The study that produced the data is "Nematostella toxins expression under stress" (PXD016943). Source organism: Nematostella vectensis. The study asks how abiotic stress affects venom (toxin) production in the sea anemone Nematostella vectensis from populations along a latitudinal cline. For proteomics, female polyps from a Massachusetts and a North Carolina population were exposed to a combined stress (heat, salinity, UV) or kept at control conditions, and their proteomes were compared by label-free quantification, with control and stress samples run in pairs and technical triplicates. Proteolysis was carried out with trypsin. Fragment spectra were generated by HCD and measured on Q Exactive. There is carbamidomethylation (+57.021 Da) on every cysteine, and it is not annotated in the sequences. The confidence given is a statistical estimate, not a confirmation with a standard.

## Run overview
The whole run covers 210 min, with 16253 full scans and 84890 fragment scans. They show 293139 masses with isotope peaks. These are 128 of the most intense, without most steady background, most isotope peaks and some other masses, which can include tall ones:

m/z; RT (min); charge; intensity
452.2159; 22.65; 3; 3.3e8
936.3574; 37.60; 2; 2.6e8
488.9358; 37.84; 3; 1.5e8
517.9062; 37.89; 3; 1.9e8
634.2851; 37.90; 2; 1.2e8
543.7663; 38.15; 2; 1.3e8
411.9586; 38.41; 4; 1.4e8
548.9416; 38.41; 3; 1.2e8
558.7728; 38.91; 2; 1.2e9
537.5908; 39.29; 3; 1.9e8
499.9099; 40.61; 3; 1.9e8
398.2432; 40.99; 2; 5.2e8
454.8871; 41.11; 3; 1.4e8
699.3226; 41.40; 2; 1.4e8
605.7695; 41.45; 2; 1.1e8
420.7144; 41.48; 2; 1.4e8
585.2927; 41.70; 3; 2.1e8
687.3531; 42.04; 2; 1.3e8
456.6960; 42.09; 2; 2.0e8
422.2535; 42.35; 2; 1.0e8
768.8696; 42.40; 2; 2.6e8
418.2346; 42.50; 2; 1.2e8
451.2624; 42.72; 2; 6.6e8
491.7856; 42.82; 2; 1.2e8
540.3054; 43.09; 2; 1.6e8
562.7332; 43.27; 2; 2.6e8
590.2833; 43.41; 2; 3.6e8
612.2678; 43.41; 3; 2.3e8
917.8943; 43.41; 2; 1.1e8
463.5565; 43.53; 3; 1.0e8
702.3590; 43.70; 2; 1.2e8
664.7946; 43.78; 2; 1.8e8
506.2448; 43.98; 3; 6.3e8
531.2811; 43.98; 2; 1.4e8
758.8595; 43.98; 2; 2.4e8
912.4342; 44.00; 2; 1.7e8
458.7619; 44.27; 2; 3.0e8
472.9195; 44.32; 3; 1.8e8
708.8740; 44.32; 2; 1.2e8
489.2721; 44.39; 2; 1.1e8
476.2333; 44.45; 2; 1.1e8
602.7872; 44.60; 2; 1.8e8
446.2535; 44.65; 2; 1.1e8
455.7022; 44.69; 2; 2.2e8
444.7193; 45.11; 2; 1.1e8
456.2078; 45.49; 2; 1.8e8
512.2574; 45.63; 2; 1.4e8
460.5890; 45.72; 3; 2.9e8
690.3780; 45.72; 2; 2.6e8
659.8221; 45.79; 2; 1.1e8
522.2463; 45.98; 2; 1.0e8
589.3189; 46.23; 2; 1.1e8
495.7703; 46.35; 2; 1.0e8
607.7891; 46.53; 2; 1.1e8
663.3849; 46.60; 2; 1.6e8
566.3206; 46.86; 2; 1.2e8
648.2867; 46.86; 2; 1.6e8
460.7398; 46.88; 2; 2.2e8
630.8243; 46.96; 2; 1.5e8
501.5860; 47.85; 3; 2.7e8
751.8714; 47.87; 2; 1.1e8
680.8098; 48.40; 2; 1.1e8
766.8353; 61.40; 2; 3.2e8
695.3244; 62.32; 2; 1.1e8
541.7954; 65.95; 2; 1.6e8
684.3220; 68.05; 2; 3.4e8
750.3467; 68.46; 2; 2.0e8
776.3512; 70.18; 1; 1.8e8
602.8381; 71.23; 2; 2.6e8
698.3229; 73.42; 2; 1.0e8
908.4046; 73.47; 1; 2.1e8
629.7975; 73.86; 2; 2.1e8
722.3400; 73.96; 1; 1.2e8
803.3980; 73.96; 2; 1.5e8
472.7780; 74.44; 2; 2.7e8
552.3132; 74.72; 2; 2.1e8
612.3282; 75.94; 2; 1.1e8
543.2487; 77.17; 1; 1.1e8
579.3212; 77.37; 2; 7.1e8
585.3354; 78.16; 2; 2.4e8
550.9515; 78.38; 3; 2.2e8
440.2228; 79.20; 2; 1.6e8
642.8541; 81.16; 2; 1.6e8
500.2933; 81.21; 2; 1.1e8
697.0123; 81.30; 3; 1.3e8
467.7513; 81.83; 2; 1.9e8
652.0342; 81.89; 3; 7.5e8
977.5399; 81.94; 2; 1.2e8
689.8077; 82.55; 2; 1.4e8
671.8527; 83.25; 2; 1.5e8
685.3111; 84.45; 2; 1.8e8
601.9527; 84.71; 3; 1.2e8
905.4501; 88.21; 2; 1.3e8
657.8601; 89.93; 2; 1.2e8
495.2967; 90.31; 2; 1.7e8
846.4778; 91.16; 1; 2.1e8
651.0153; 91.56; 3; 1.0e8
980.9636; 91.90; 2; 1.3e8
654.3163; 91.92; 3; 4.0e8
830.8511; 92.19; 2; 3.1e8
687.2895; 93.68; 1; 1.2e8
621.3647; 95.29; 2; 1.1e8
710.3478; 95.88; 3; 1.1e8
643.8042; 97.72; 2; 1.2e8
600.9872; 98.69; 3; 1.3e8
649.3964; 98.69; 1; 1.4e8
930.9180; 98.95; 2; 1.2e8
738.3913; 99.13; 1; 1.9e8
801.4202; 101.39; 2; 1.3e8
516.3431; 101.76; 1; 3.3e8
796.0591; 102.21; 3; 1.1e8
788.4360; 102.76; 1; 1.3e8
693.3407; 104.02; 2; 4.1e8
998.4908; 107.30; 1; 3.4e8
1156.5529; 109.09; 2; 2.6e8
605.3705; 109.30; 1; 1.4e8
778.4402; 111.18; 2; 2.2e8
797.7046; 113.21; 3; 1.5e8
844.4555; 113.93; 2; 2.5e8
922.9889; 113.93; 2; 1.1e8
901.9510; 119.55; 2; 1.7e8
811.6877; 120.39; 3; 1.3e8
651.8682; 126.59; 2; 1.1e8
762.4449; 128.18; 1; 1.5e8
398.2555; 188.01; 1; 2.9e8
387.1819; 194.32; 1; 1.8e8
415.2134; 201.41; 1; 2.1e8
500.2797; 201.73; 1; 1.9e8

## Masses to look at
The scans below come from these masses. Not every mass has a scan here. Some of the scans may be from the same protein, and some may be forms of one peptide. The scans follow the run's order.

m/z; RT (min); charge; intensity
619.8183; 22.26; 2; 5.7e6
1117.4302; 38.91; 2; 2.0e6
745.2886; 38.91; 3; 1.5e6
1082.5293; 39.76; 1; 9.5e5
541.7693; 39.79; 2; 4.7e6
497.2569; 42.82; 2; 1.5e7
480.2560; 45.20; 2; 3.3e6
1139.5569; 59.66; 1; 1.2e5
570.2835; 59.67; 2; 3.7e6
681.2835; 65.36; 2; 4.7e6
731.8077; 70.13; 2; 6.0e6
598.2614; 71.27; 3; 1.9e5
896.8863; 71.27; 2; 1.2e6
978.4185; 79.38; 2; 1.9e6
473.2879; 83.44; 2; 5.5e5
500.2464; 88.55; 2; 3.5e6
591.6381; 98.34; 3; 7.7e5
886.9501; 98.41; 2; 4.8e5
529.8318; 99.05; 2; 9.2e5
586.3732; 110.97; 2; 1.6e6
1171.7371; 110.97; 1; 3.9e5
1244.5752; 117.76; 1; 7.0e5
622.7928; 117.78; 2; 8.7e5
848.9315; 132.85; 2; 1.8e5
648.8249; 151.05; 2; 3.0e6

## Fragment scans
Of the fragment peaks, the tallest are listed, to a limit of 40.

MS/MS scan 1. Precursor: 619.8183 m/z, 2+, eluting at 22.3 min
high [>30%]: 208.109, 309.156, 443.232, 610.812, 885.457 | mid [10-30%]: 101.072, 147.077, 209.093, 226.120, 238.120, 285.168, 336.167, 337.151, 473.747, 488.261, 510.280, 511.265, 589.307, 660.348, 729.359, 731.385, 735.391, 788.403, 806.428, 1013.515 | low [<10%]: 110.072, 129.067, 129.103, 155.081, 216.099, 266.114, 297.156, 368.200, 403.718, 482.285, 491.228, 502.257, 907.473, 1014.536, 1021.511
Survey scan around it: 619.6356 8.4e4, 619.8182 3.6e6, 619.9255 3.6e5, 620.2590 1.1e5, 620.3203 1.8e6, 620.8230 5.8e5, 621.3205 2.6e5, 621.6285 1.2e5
Explained peaks: y6+ (488.26), y7+ +T (589.31), y8+ +A (660.35), y9+ +A (731.39), y10+ +G (788.40), y11+ +P (885.46), y11++ (443.23), y13+ +GA (1013.52), b2+ +QP (226.12), y3-H2O+ (285.17), b2-H2O+ (208.11), b2-NH3+ (209.09), b3-NH3+ (266.11), b4-H2O+ (336.17), b4-NH3+ (337.15), b6-NH3+ (491.23), a1+ (101.07), parent-H2O++ (610.81), internal GA (129.07), internal PG (155.08), internal TGG (216.10), internal APGA (297.16)
Ranking:
1. QPGAPGAATGGAGAR (almost certain, 99%)

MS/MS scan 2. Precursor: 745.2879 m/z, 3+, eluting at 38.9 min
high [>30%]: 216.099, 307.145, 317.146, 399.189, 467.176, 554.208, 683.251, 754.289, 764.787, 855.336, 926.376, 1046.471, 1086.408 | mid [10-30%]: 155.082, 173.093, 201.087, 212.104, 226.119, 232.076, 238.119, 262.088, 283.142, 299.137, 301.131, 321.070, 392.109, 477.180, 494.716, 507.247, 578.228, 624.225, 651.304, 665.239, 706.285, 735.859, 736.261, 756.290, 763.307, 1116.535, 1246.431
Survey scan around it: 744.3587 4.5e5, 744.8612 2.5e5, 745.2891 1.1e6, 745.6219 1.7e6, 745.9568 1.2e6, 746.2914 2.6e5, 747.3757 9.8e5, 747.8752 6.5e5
Explained peaks: y2+ +CK (307.15), y3+ +C (467.18), y4+ +S (554.21), y5+ +E (683.25), y6+ +A (754.29), y7+ +T (855.34), y8+ +A (926.38), y9+ +C (1086.41), y10+ +C (1246.43), y14++ (764.79), b2+ +SQ (216.10), b3+ +T (317.15), b4+ +C (477.18), b5+ +T (578.23), b6+ +Q (706.29), b7+ +G (763.31), y5-H2O+ (665.24), b3-H2O+ (299.14), internal GP (155.08), internal AT (173.09), internal AE (201.09), internal GPG (212.10), internal PGA (226.12), internal AC (232.08), internal TC (262.09), internal QGP (283.14), internal CC (321.07), internal ACC (392.11)
Ranking:
1. SQTCTQGPGACCATAESCCK (almost certain, 99%)

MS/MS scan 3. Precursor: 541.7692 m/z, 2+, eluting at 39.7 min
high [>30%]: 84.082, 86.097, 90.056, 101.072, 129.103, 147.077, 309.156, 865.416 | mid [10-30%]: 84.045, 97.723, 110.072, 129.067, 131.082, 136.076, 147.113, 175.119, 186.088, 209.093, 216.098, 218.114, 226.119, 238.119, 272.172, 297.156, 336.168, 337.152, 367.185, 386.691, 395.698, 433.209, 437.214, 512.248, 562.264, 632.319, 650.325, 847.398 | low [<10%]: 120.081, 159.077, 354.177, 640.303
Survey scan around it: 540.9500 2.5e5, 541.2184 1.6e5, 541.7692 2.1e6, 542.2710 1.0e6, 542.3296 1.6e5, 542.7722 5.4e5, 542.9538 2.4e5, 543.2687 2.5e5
Explained peaks: y1+ +A (90.06), y2+ +G (147.08), y3+ +A (218.11), y6+ +TGG (433.21), b2+ +QP (226.12), b4+ +GA (354.18), b8+ (650.33), b11+ +TGG (865.42), y2-H2O+ (129.07), b2-NH3+ (209.09), b4-H2O+ (336.17), b4-NH3+ (337.15), b7-NH3+ (562.26), b8-H2O+ (632.32), b11-H2O+ (847.40), a1+ (101.07), internal TG-CO (131.08), internal TG (159.08), internal GGA (186.09), internal TGG (216.10), internal APGA (297.16), imm(Q-NH3) (84.05)
Ranking:
1. QPGAPGAATGGAGA (highly likely, 90%)

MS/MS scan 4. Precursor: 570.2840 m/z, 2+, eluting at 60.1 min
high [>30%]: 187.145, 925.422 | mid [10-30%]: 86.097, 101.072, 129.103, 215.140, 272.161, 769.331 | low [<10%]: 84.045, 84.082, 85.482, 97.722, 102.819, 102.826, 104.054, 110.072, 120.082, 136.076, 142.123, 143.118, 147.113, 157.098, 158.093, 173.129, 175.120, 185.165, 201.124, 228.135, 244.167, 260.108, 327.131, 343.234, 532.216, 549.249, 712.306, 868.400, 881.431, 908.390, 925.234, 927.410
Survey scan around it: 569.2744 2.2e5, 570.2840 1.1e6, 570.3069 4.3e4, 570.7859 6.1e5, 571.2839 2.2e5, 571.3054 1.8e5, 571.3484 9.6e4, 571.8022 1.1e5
Explained peaks: y1+ +R (175.12), y4+ +NME (549.25), y5+ +Y (712.31), y6+ +G (769.33), y7+ +V (868.40), y8+ +G (925.42), b2+ +TI (215.14), b3+ +G (272.16), y1-NH3+ (158.09), y4-NH3+ (532.22), y8-NH3+ (908.39), a2+ (187.15), a3+ (244.17), internal GV-CO (129.10), internal GV (157.10), imm(E-H2O) (84.05), imm(L/I) (86.10), imm(M) (104.05), imm(Y) (136.08)
Ranking:
1. TIGVGYNMER (almost certain, 99%)

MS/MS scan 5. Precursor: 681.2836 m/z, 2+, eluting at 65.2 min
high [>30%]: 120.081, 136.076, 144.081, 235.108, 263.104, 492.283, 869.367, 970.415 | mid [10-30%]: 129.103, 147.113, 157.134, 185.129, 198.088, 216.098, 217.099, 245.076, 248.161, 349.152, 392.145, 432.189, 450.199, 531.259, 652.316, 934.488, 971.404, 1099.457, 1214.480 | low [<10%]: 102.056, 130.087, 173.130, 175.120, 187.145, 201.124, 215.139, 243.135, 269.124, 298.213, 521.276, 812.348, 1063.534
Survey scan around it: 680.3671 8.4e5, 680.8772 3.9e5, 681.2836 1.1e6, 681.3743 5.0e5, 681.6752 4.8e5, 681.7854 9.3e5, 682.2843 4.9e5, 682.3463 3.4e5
Explained peaks: y1+ +K (147.11), y2+ +T (248.16), y4+ +PF (492.28), y5+ +C (652.32), y6+ +C (812.35), y7+ +G (869.37), y8+ +T (970.42), y9+ +E (1099.46), y10+ +D (1214.48), b2+ +FD (263.10), b3+ +E (392.15), y1-H2O+ (129.10), y1-NH3+ (130.09), a2+ (235.11), internal DE (245.08), imm(E) (102.06), imm(F) (120.08)
Ranking:
1. FDETGCCPFTK (almost certain, 99%)

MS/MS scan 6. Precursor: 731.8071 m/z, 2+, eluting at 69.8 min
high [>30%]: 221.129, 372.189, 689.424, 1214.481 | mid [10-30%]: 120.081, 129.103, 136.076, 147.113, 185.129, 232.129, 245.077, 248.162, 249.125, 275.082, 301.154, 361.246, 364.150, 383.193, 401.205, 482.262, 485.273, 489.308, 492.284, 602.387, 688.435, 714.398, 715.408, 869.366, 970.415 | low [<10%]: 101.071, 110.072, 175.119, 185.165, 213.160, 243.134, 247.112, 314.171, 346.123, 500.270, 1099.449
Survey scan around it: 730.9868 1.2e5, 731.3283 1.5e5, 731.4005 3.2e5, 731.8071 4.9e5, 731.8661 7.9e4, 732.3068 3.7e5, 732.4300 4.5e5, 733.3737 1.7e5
Against scan 5, this peptide measures about 101.05 Da heavier. Shared peaks include scan 5's y1+, y2+, y4+, y7+, y8+, y9+ and y10+. Moved by the same mass: scan 5's b2+ to 364.15 (b3+ here).
Explained peaks: y1+ +K (147.11), y2+ +T (248.16), y4+ +PF (492.28), y7+ +GCC (869.37), y8+ +T (970.42), y9+ +E (1099.45), y10+ +D (1214.48), b2+ +TF (249.13), b3+ +D (364.15), y1-H2O+ (129.10), a2+ (221.13), internal DE (245.08), internal DET (346.12), imm(F) (120.08)
Ranking:
1. TFDETGCCPFTK (almost certain, 99%)

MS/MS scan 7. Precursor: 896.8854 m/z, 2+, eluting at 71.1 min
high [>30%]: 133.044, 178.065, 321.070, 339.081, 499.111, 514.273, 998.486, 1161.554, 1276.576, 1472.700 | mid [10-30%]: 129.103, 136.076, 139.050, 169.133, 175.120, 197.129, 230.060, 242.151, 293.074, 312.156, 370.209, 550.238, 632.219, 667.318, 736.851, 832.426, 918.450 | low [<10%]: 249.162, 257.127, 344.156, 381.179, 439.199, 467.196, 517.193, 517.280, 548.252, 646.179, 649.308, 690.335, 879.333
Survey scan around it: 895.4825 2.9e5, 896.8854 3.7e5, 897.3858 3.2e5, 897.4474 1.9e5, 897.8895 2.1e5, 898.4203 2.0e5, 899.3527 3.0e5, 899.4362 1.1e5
Explained peaks: y1+ +R (175.12), y4+ +PNQ (514.27), y8+ (998.49), y9+ +Y (1161.55), y10+ +D (1276.58), y12+ +PV (1472.70), y12++ (736.85), b2+ +CC (321.07), b4+ +PV (517.19), b5+ +D (632.22), a1+ (133.04), a2+ (293.07), internal PV-CO (169.13), internal PV (197.13), internal PVD (312.16), imm(Y) (136.08)
Ranking:
1. CCPVDYPNCLPNQR (highly likely, 90%)

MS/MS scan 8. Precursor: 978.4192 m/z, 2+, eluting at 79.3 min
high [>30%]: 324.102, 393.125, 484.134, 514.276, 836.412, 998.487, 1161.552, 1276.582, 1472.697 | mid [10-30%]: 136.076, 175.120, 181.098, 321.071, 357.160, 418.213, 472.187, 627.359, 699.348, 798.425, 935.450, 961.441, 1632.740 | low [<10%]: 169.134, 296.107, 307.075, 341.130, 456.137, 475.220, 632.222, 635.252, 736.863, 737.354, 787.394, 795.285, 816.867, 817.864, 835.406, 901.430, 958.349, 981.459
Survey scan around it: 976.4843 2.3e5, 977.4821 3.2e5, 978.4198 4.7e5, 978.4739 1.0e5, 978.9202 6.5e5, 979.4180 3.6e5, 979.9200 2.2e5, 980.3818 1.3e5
Compared with scan 7, the neutral mass is about 163.07 Da heavier. The peaks in common include that scan's y1+, y4+, y8+, y9+, y10+, y12+ and y12++. Moved by the same mass: scan 7's b2+ to 484.13 (b3+ here), b5+ to 795.29 (b6+ here).
Explained peaks: y1+ +R (175.12), y4+ +PNQ (514.28), y5+ +L (627.36), y6+ +C (787.39), y7+ +N (901.43), y8+ +P (998.49), y9+ +Y (1161.55), y10+ +D (1276.58), y12+ +PV (1472.70), y12++ (736.86), y13+ +C (1632.74), y13++ (816.87), b2+ +YC (324.10), b3+ +C (484.13), b6+ +PVD (795.29), b7+ +Y (958.35), y8-NH3+ (981.46), a2+ (296.11), a3+ (456.14), internal CC (321.07), internal CPV (357.16), internal CPVD (472.19), internal PVDY (475.22), imm(Y) (136.08)
Ranking:
1. YCCPVDYPNCLPNQR (almost certain, 99%)

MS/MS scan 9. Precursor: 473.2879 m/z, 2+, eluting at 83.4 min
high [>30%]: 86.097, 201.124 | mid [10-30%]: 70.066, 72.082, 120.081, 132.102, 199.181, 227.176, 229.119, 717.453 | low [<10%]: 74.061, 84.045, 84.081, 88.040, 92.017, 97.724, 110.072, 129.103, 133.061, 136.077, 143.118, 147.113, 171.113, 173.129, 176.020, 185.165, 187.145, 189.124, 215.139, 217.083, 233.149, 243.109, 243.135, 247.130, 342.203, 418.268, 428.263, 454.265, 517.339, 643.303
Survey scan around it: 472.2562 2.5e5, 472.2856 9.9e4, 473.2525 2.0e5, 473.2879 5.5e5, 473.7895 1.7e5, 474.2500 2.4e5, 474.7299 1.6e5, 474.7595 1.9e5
Explained peaks: y1+ +K (147.11), y4+ +TAV (418.27), y5+ +V (517.34), y7+ +SL (717.45), b2+ +DI (229.12), y1-H2O+ (129.10), a1+ (88.04), a2+ (201.12), internal AV-CO (143.12), internal AV (171.11), imm(V) (72.08), imm(T) (74.06), imm(K-NH3) (84.08), imm(L/I) (86.10)
Ranking:
1. DISLVTAVK (about even, 55%)

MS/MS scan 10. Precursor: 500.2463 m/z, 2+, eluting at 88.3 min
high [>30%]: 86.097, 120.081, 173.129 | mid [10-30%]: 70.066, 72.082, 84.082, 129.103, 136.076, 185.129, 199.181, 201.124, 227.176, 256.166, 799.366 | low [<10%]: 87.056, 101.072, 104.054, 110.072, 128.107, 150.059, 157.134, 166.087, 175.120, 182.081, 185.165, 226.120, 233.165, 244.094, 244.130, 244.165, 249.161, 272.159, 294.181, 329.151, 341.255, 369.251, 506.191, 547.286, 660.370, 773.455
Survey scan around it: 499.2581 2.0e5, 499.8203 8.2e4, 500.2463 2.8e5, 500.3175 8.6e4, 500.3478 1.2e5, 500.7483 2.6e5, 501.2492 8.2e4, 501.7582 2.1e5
Explained peaks: no assignments
Ranking: unidentified

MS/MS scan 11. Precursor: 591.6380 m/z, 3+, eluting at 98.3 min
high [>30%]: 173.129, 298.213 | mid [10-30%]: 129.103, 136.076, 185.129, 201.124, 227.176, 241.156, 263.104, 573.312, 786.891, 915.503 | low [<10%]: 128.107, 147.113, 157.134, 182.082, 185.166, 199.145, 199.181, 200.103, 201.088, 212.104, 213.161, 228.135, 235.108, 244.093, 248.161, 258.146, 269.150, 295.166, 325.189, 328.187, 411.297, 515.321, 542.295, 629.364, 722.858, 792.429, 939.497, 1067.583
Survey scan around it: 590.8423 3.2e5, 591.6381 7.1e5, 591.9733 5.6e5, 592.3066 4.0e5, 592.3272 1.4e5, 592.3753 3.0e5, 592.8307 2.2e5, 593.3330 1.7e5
Explained peaks: y1+ +K (147.11), y2+ +T (248.16), y5+ +GPL (515.32), y6+ +N (629.36), y7+ +Y (792.43), y8+ +F (939.50), y9+ +K (1067.58), y12++ +DFD (722.86), y14++ +GA (786.89), b2+ +SI (201.12), b3+ +G (258.15), y1-H2O+ (129.10), a2+ (173.13), internal DF-CO (235.11), internal GAD (244.09), internal DF (263.10), imm(Y) (136.08)
Ranking:
1. SIGADFDKFYNGPLTK (almost certain, 99%)

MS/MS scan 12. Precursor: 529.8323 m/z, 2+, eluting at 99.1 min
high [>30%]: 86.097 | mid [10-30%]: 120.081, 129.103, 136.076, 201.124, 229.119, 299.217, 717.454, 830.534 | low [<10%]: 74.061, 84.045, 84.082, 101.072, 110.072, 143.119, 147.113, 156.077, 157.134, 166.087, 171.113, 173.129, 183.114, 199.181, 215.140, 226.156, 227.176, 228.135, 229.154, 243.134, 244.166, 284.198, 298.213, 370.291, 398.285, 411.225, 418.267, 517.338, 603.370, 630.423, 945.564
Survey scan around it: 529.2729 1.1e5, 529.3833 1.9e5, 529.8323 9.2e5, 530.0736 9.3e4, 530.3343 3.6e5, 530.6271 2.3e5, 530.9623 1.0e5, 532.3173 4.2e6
Explained peaks: y1+ +K (147.11), y4+ +TAV (418.27), y5+ +V (517.34), y6+ +L (630.42), y7+ +S (717.45), y8+ +I (830.53), y9+ +D (945.56), b2+ +LD (229.12), y1-H2O+ (129.10), y2-NH3+ (229.15), b4-H2O+ (411.23), a2+ (201.12), internal AV-CO (143.12), internal AV (171.11), imm(T) (74.06), imm(K-NH3) (84.08), imm(L/I) (86.10)
Ranking:
1. LDISLVTAVK (almost certain, 99%)

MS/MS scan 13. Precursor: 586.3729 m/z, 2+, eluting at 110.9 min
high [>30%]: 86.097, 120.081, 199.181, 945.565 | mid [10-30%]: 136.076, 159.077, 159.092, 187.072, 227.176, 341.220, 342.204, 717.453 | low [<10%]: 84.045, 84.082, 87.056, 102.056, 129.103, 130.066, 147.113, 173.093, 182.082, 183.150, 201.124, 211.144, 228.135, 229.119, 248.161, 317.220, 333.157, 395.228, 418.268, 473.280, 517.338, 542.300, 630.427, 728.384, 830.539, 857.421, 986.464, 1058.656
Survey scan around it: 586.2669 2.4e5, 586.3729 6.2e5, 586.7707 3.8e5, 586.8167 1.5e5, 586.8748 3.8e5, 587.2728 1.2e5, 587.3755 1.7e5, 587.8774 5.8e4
Against scan 12, the neutral mass is about 113.08 Da heavier. Shared peaks include scan 12's y1+, y4+, y5+, y6+, y7+, y8+ and y9+. Shifted by that mass: that scan's b2+ to 342.20 (b3+ here).
Explained peaks: y1+ +K (147.11), y3+ +AV (317.22), y4+ +T (418.27), y5+ +V (517.34), y6+ +L (630.43), y7+ +S (717.45), y8+ +I (830.54), y9+ +D (945.57), y10+ +L (1058.66), b2+ +LL (227.18), b3+ +D (342.20), y1-H2O+ (129.10), a2+ (199.18), internal TA (173.09), internal IS (201.12), internal LD (229.12), imm(K-NH3) (84.08), imm(L/I) (86.10)
Ranking:
1. LLDISLVTAVK (almost certain, 99%)
Likely interfering peptide: DAEEWFFTK (2+), giving b2+ (187.07), y2+ (248.16), y3+ (395.23), y4+ (542.30), y5+ (728.38), y6+ (857.42), y7+ (986.46)

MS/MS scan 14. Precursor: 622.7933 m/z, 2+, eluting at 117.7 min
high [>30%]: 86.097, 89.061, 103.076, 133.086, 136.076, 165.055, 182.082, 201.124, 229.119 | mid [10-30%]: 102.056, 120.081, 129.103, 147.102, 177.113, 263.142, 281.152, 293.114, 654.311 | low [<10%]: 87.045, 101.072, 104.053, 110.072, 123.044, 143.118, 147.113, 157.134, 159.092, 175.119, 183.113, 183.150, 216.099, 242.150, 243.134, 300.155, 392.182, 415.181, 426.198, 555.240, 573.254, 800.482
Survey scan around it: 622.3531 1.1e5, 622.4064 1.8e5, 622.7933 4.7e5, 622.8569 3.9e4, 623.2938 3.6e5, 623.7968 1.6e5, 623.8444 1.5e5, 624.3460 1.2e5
Explained peaks: y1+ +Y (182.08), y2+ +V (281.15), b2+ +DI (229.12), b3+ +A (300.16), b4+ +D (415.18), b6+ +AS (573.25), y2-H2O+ (263.14), y3-H2O+ (392.18), b6-H2O+ (555.24), b7-H2O+ (654.31), a2+ (201.12), internal YE (293.11), imm(L/I) (86.10), imm(E) (102.06), imm(Y) (136.08)
Ranking:
1. DIADASVYEVY (almost certain, 99%)

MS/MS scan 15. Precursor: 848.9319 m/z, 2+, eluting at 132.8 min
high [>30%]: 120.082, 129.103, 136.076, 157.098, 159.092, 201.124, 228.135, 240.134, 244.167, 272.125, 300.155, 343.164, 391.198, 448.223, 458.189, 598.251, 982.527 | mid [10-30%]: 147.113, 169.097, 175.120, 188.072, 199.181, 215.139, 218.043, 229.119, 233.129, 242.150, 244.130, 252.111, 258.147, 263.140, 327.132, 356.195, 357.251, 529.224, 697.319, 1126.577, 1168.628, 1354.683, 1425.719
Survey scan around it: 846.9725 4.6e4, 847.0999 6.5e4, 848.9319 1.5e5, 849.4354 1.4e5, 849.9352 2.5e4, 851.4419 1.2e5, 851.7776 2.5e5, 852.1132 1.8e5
Explained peaks: y1+ +K (147.11), y2+ +P (244.17), y3+ +L (357.25), y8+ (982.53), y10+ +SV (1168.63), y12+ +DA (1354.68), y13+ +A (1425.72), b2+ +[+43.0058]-DI (272.13), b3+ +A (343.16), b4+ +D (458.19), b5+ +A (529.22), y1-H2O+ (129.10), b6-H2O+ (598.25), b7-H2O+ (697.32), a2+ (244.13), internal EV-CO (201.12), internal EV (229.12), internal ASV-H2O (240.13), internal ASV (258.15), internal VY (263.14), internal IAD (300.16), imm(Y) (136.08)
Ranking:
1. [+43.0058]-DIADASVYEVYALPK (highly likely, 85%)

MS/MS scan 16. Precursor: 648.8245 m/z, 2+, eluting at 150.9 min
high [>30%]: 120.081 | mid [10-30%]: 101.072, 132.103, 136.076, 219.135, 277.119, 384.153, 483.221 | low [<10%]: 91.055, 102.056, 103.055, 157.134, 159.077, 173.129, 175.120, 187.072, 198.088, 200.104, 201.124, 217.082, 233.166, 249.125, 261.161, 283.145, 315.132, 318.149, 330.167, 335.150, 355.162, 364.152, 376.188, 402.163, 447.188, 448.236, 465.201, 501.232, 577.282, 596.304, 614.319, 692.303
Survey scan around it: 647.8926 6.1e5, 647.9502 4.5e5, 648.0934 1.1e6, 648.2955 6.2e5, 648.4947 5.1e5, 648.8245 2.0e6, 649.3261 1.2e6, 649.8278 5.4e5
Explained peaks: y1+ +L (132.10), y2+ +S (219.14), b2+ +DA (187.07), b3+ +Q (315.13), b4+ +S (402.16), b5+ +V (501.23), b6+ +I (614.32), y2-H2O+ (201.12), y3-H2O+ (330.17), b4-H2O+ (384.15), b5-H2O+ (483.22), a2+ (159.08), internal AQ (200.10), internal ES (217.08), internal TF (249.13), internal FE (277.12), internal FES (364.15), internal STFE (465.20), imm(Q) (101.07), imm(E) (102.06), imm(F) (120.08)
Ranking:
1. DAQSVISTFESL (almost certain, 99%)

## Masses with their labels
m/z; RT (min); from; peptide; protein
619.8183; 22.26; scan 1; QPGAPGAATGGAGAR; 40S ribosomal protein S26 (A7RG86)
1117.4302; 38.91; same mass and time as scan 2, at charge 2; SQTCTQGPGACCATAESCCK; Uncharacterized protein (A7S7F4)
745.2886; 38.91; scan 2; SQTCTQGPGACCATAESCCK; Uncharacterized protein (A7S7F4)
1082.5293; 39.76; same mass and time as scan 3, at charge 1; QPGAPGAATGGAGA; 40S ribosomal protein S26 (A7RG86)
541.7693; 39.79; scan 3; QPGAPGAATGGAGA; 40S ribosomal protein S26 (A7RG86)
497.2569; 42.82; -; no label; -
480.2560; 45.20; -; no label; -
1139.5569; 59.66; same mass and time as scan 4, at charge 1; TIGVGYNMER; Uncharacterized protein (A7S7F4)
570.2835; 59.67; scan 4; TIGVGYNMER; Uncharacterized protein (A7S7F4)
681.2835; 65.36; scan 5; FDETGCCPFTK; Uncharacterized protein (A7S7F4)
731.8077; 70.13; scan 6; TFDETGCCPFTK; Uncharacterized protein (A7S7F4)
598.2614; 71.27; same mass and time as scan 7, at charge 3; CCPVDYPNCLPNQR; Uncharacterized protein (A7S7F4)
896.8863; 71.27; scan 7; CCPVDYPNCLPNQR; Uncharacterized protein (A7S7F4)
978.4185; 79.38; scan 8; YCCPVDYPNCLPNQR; Uncharacterized protein (A7S7F4)
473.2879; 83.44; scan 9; DISLVTAVK (uncertain); Uncharacterized protein (A7S7F4), if the peptide is right
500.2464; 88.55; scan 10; no label; -
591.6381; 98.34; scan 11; SIGADFDKFYNGPLTK; Uncharacterized protein (A7S7F4)
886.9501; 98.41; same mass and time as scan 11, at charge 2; SIGADFDKFYNGPLTK; Uncharacterized protein (A7S7F4)
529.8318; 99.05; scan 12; LDISLVTAVK; Uncharacterized protein (A7S7F4)
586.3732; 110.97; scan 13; LLDISLVTAVK; Uncharacterized protein (A7S7F4)
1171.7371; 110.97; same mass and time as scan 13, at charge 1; LLDISLVTAVK; Uncharacterized protein (A7S7F4)
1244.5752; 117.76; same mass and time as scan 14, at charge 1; DIADASVYEVY; 40S ribosomal protein S26 (A7RG86)
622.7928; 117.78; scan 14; DIADASVYEVY; 40S ribosomal protein S26 (A7RG86)
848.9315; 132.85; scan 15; [+43.0058]-DIADASVYEVYALPK; 40S ribosomal protein S26 (A7RG86)
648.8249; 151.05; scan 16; DAQSVISTFESL; Uncharacterized protein (A7S7F4)

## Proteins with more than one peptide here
- Scans 1, 3, 14 and 15: 4 peptides of 40S ribosomal protein S26 (NEMVEDRAFT_v1g177484, A7RG86). These scans cover residues 52-66 and 112-126 of its 126 residues.
- Scans 2, 4, 5, 6, 7, 8, 11, 12, 13 and 16: 10 peptides of Uncharacterized protein (NEMVEDRAFT_v1g243369, A7S7F4). These scans cover residues 78-87, 96-111, 132-154, 230-249, 261-272 and 298-312 of its 329 residues. Scan 9 may belong here too.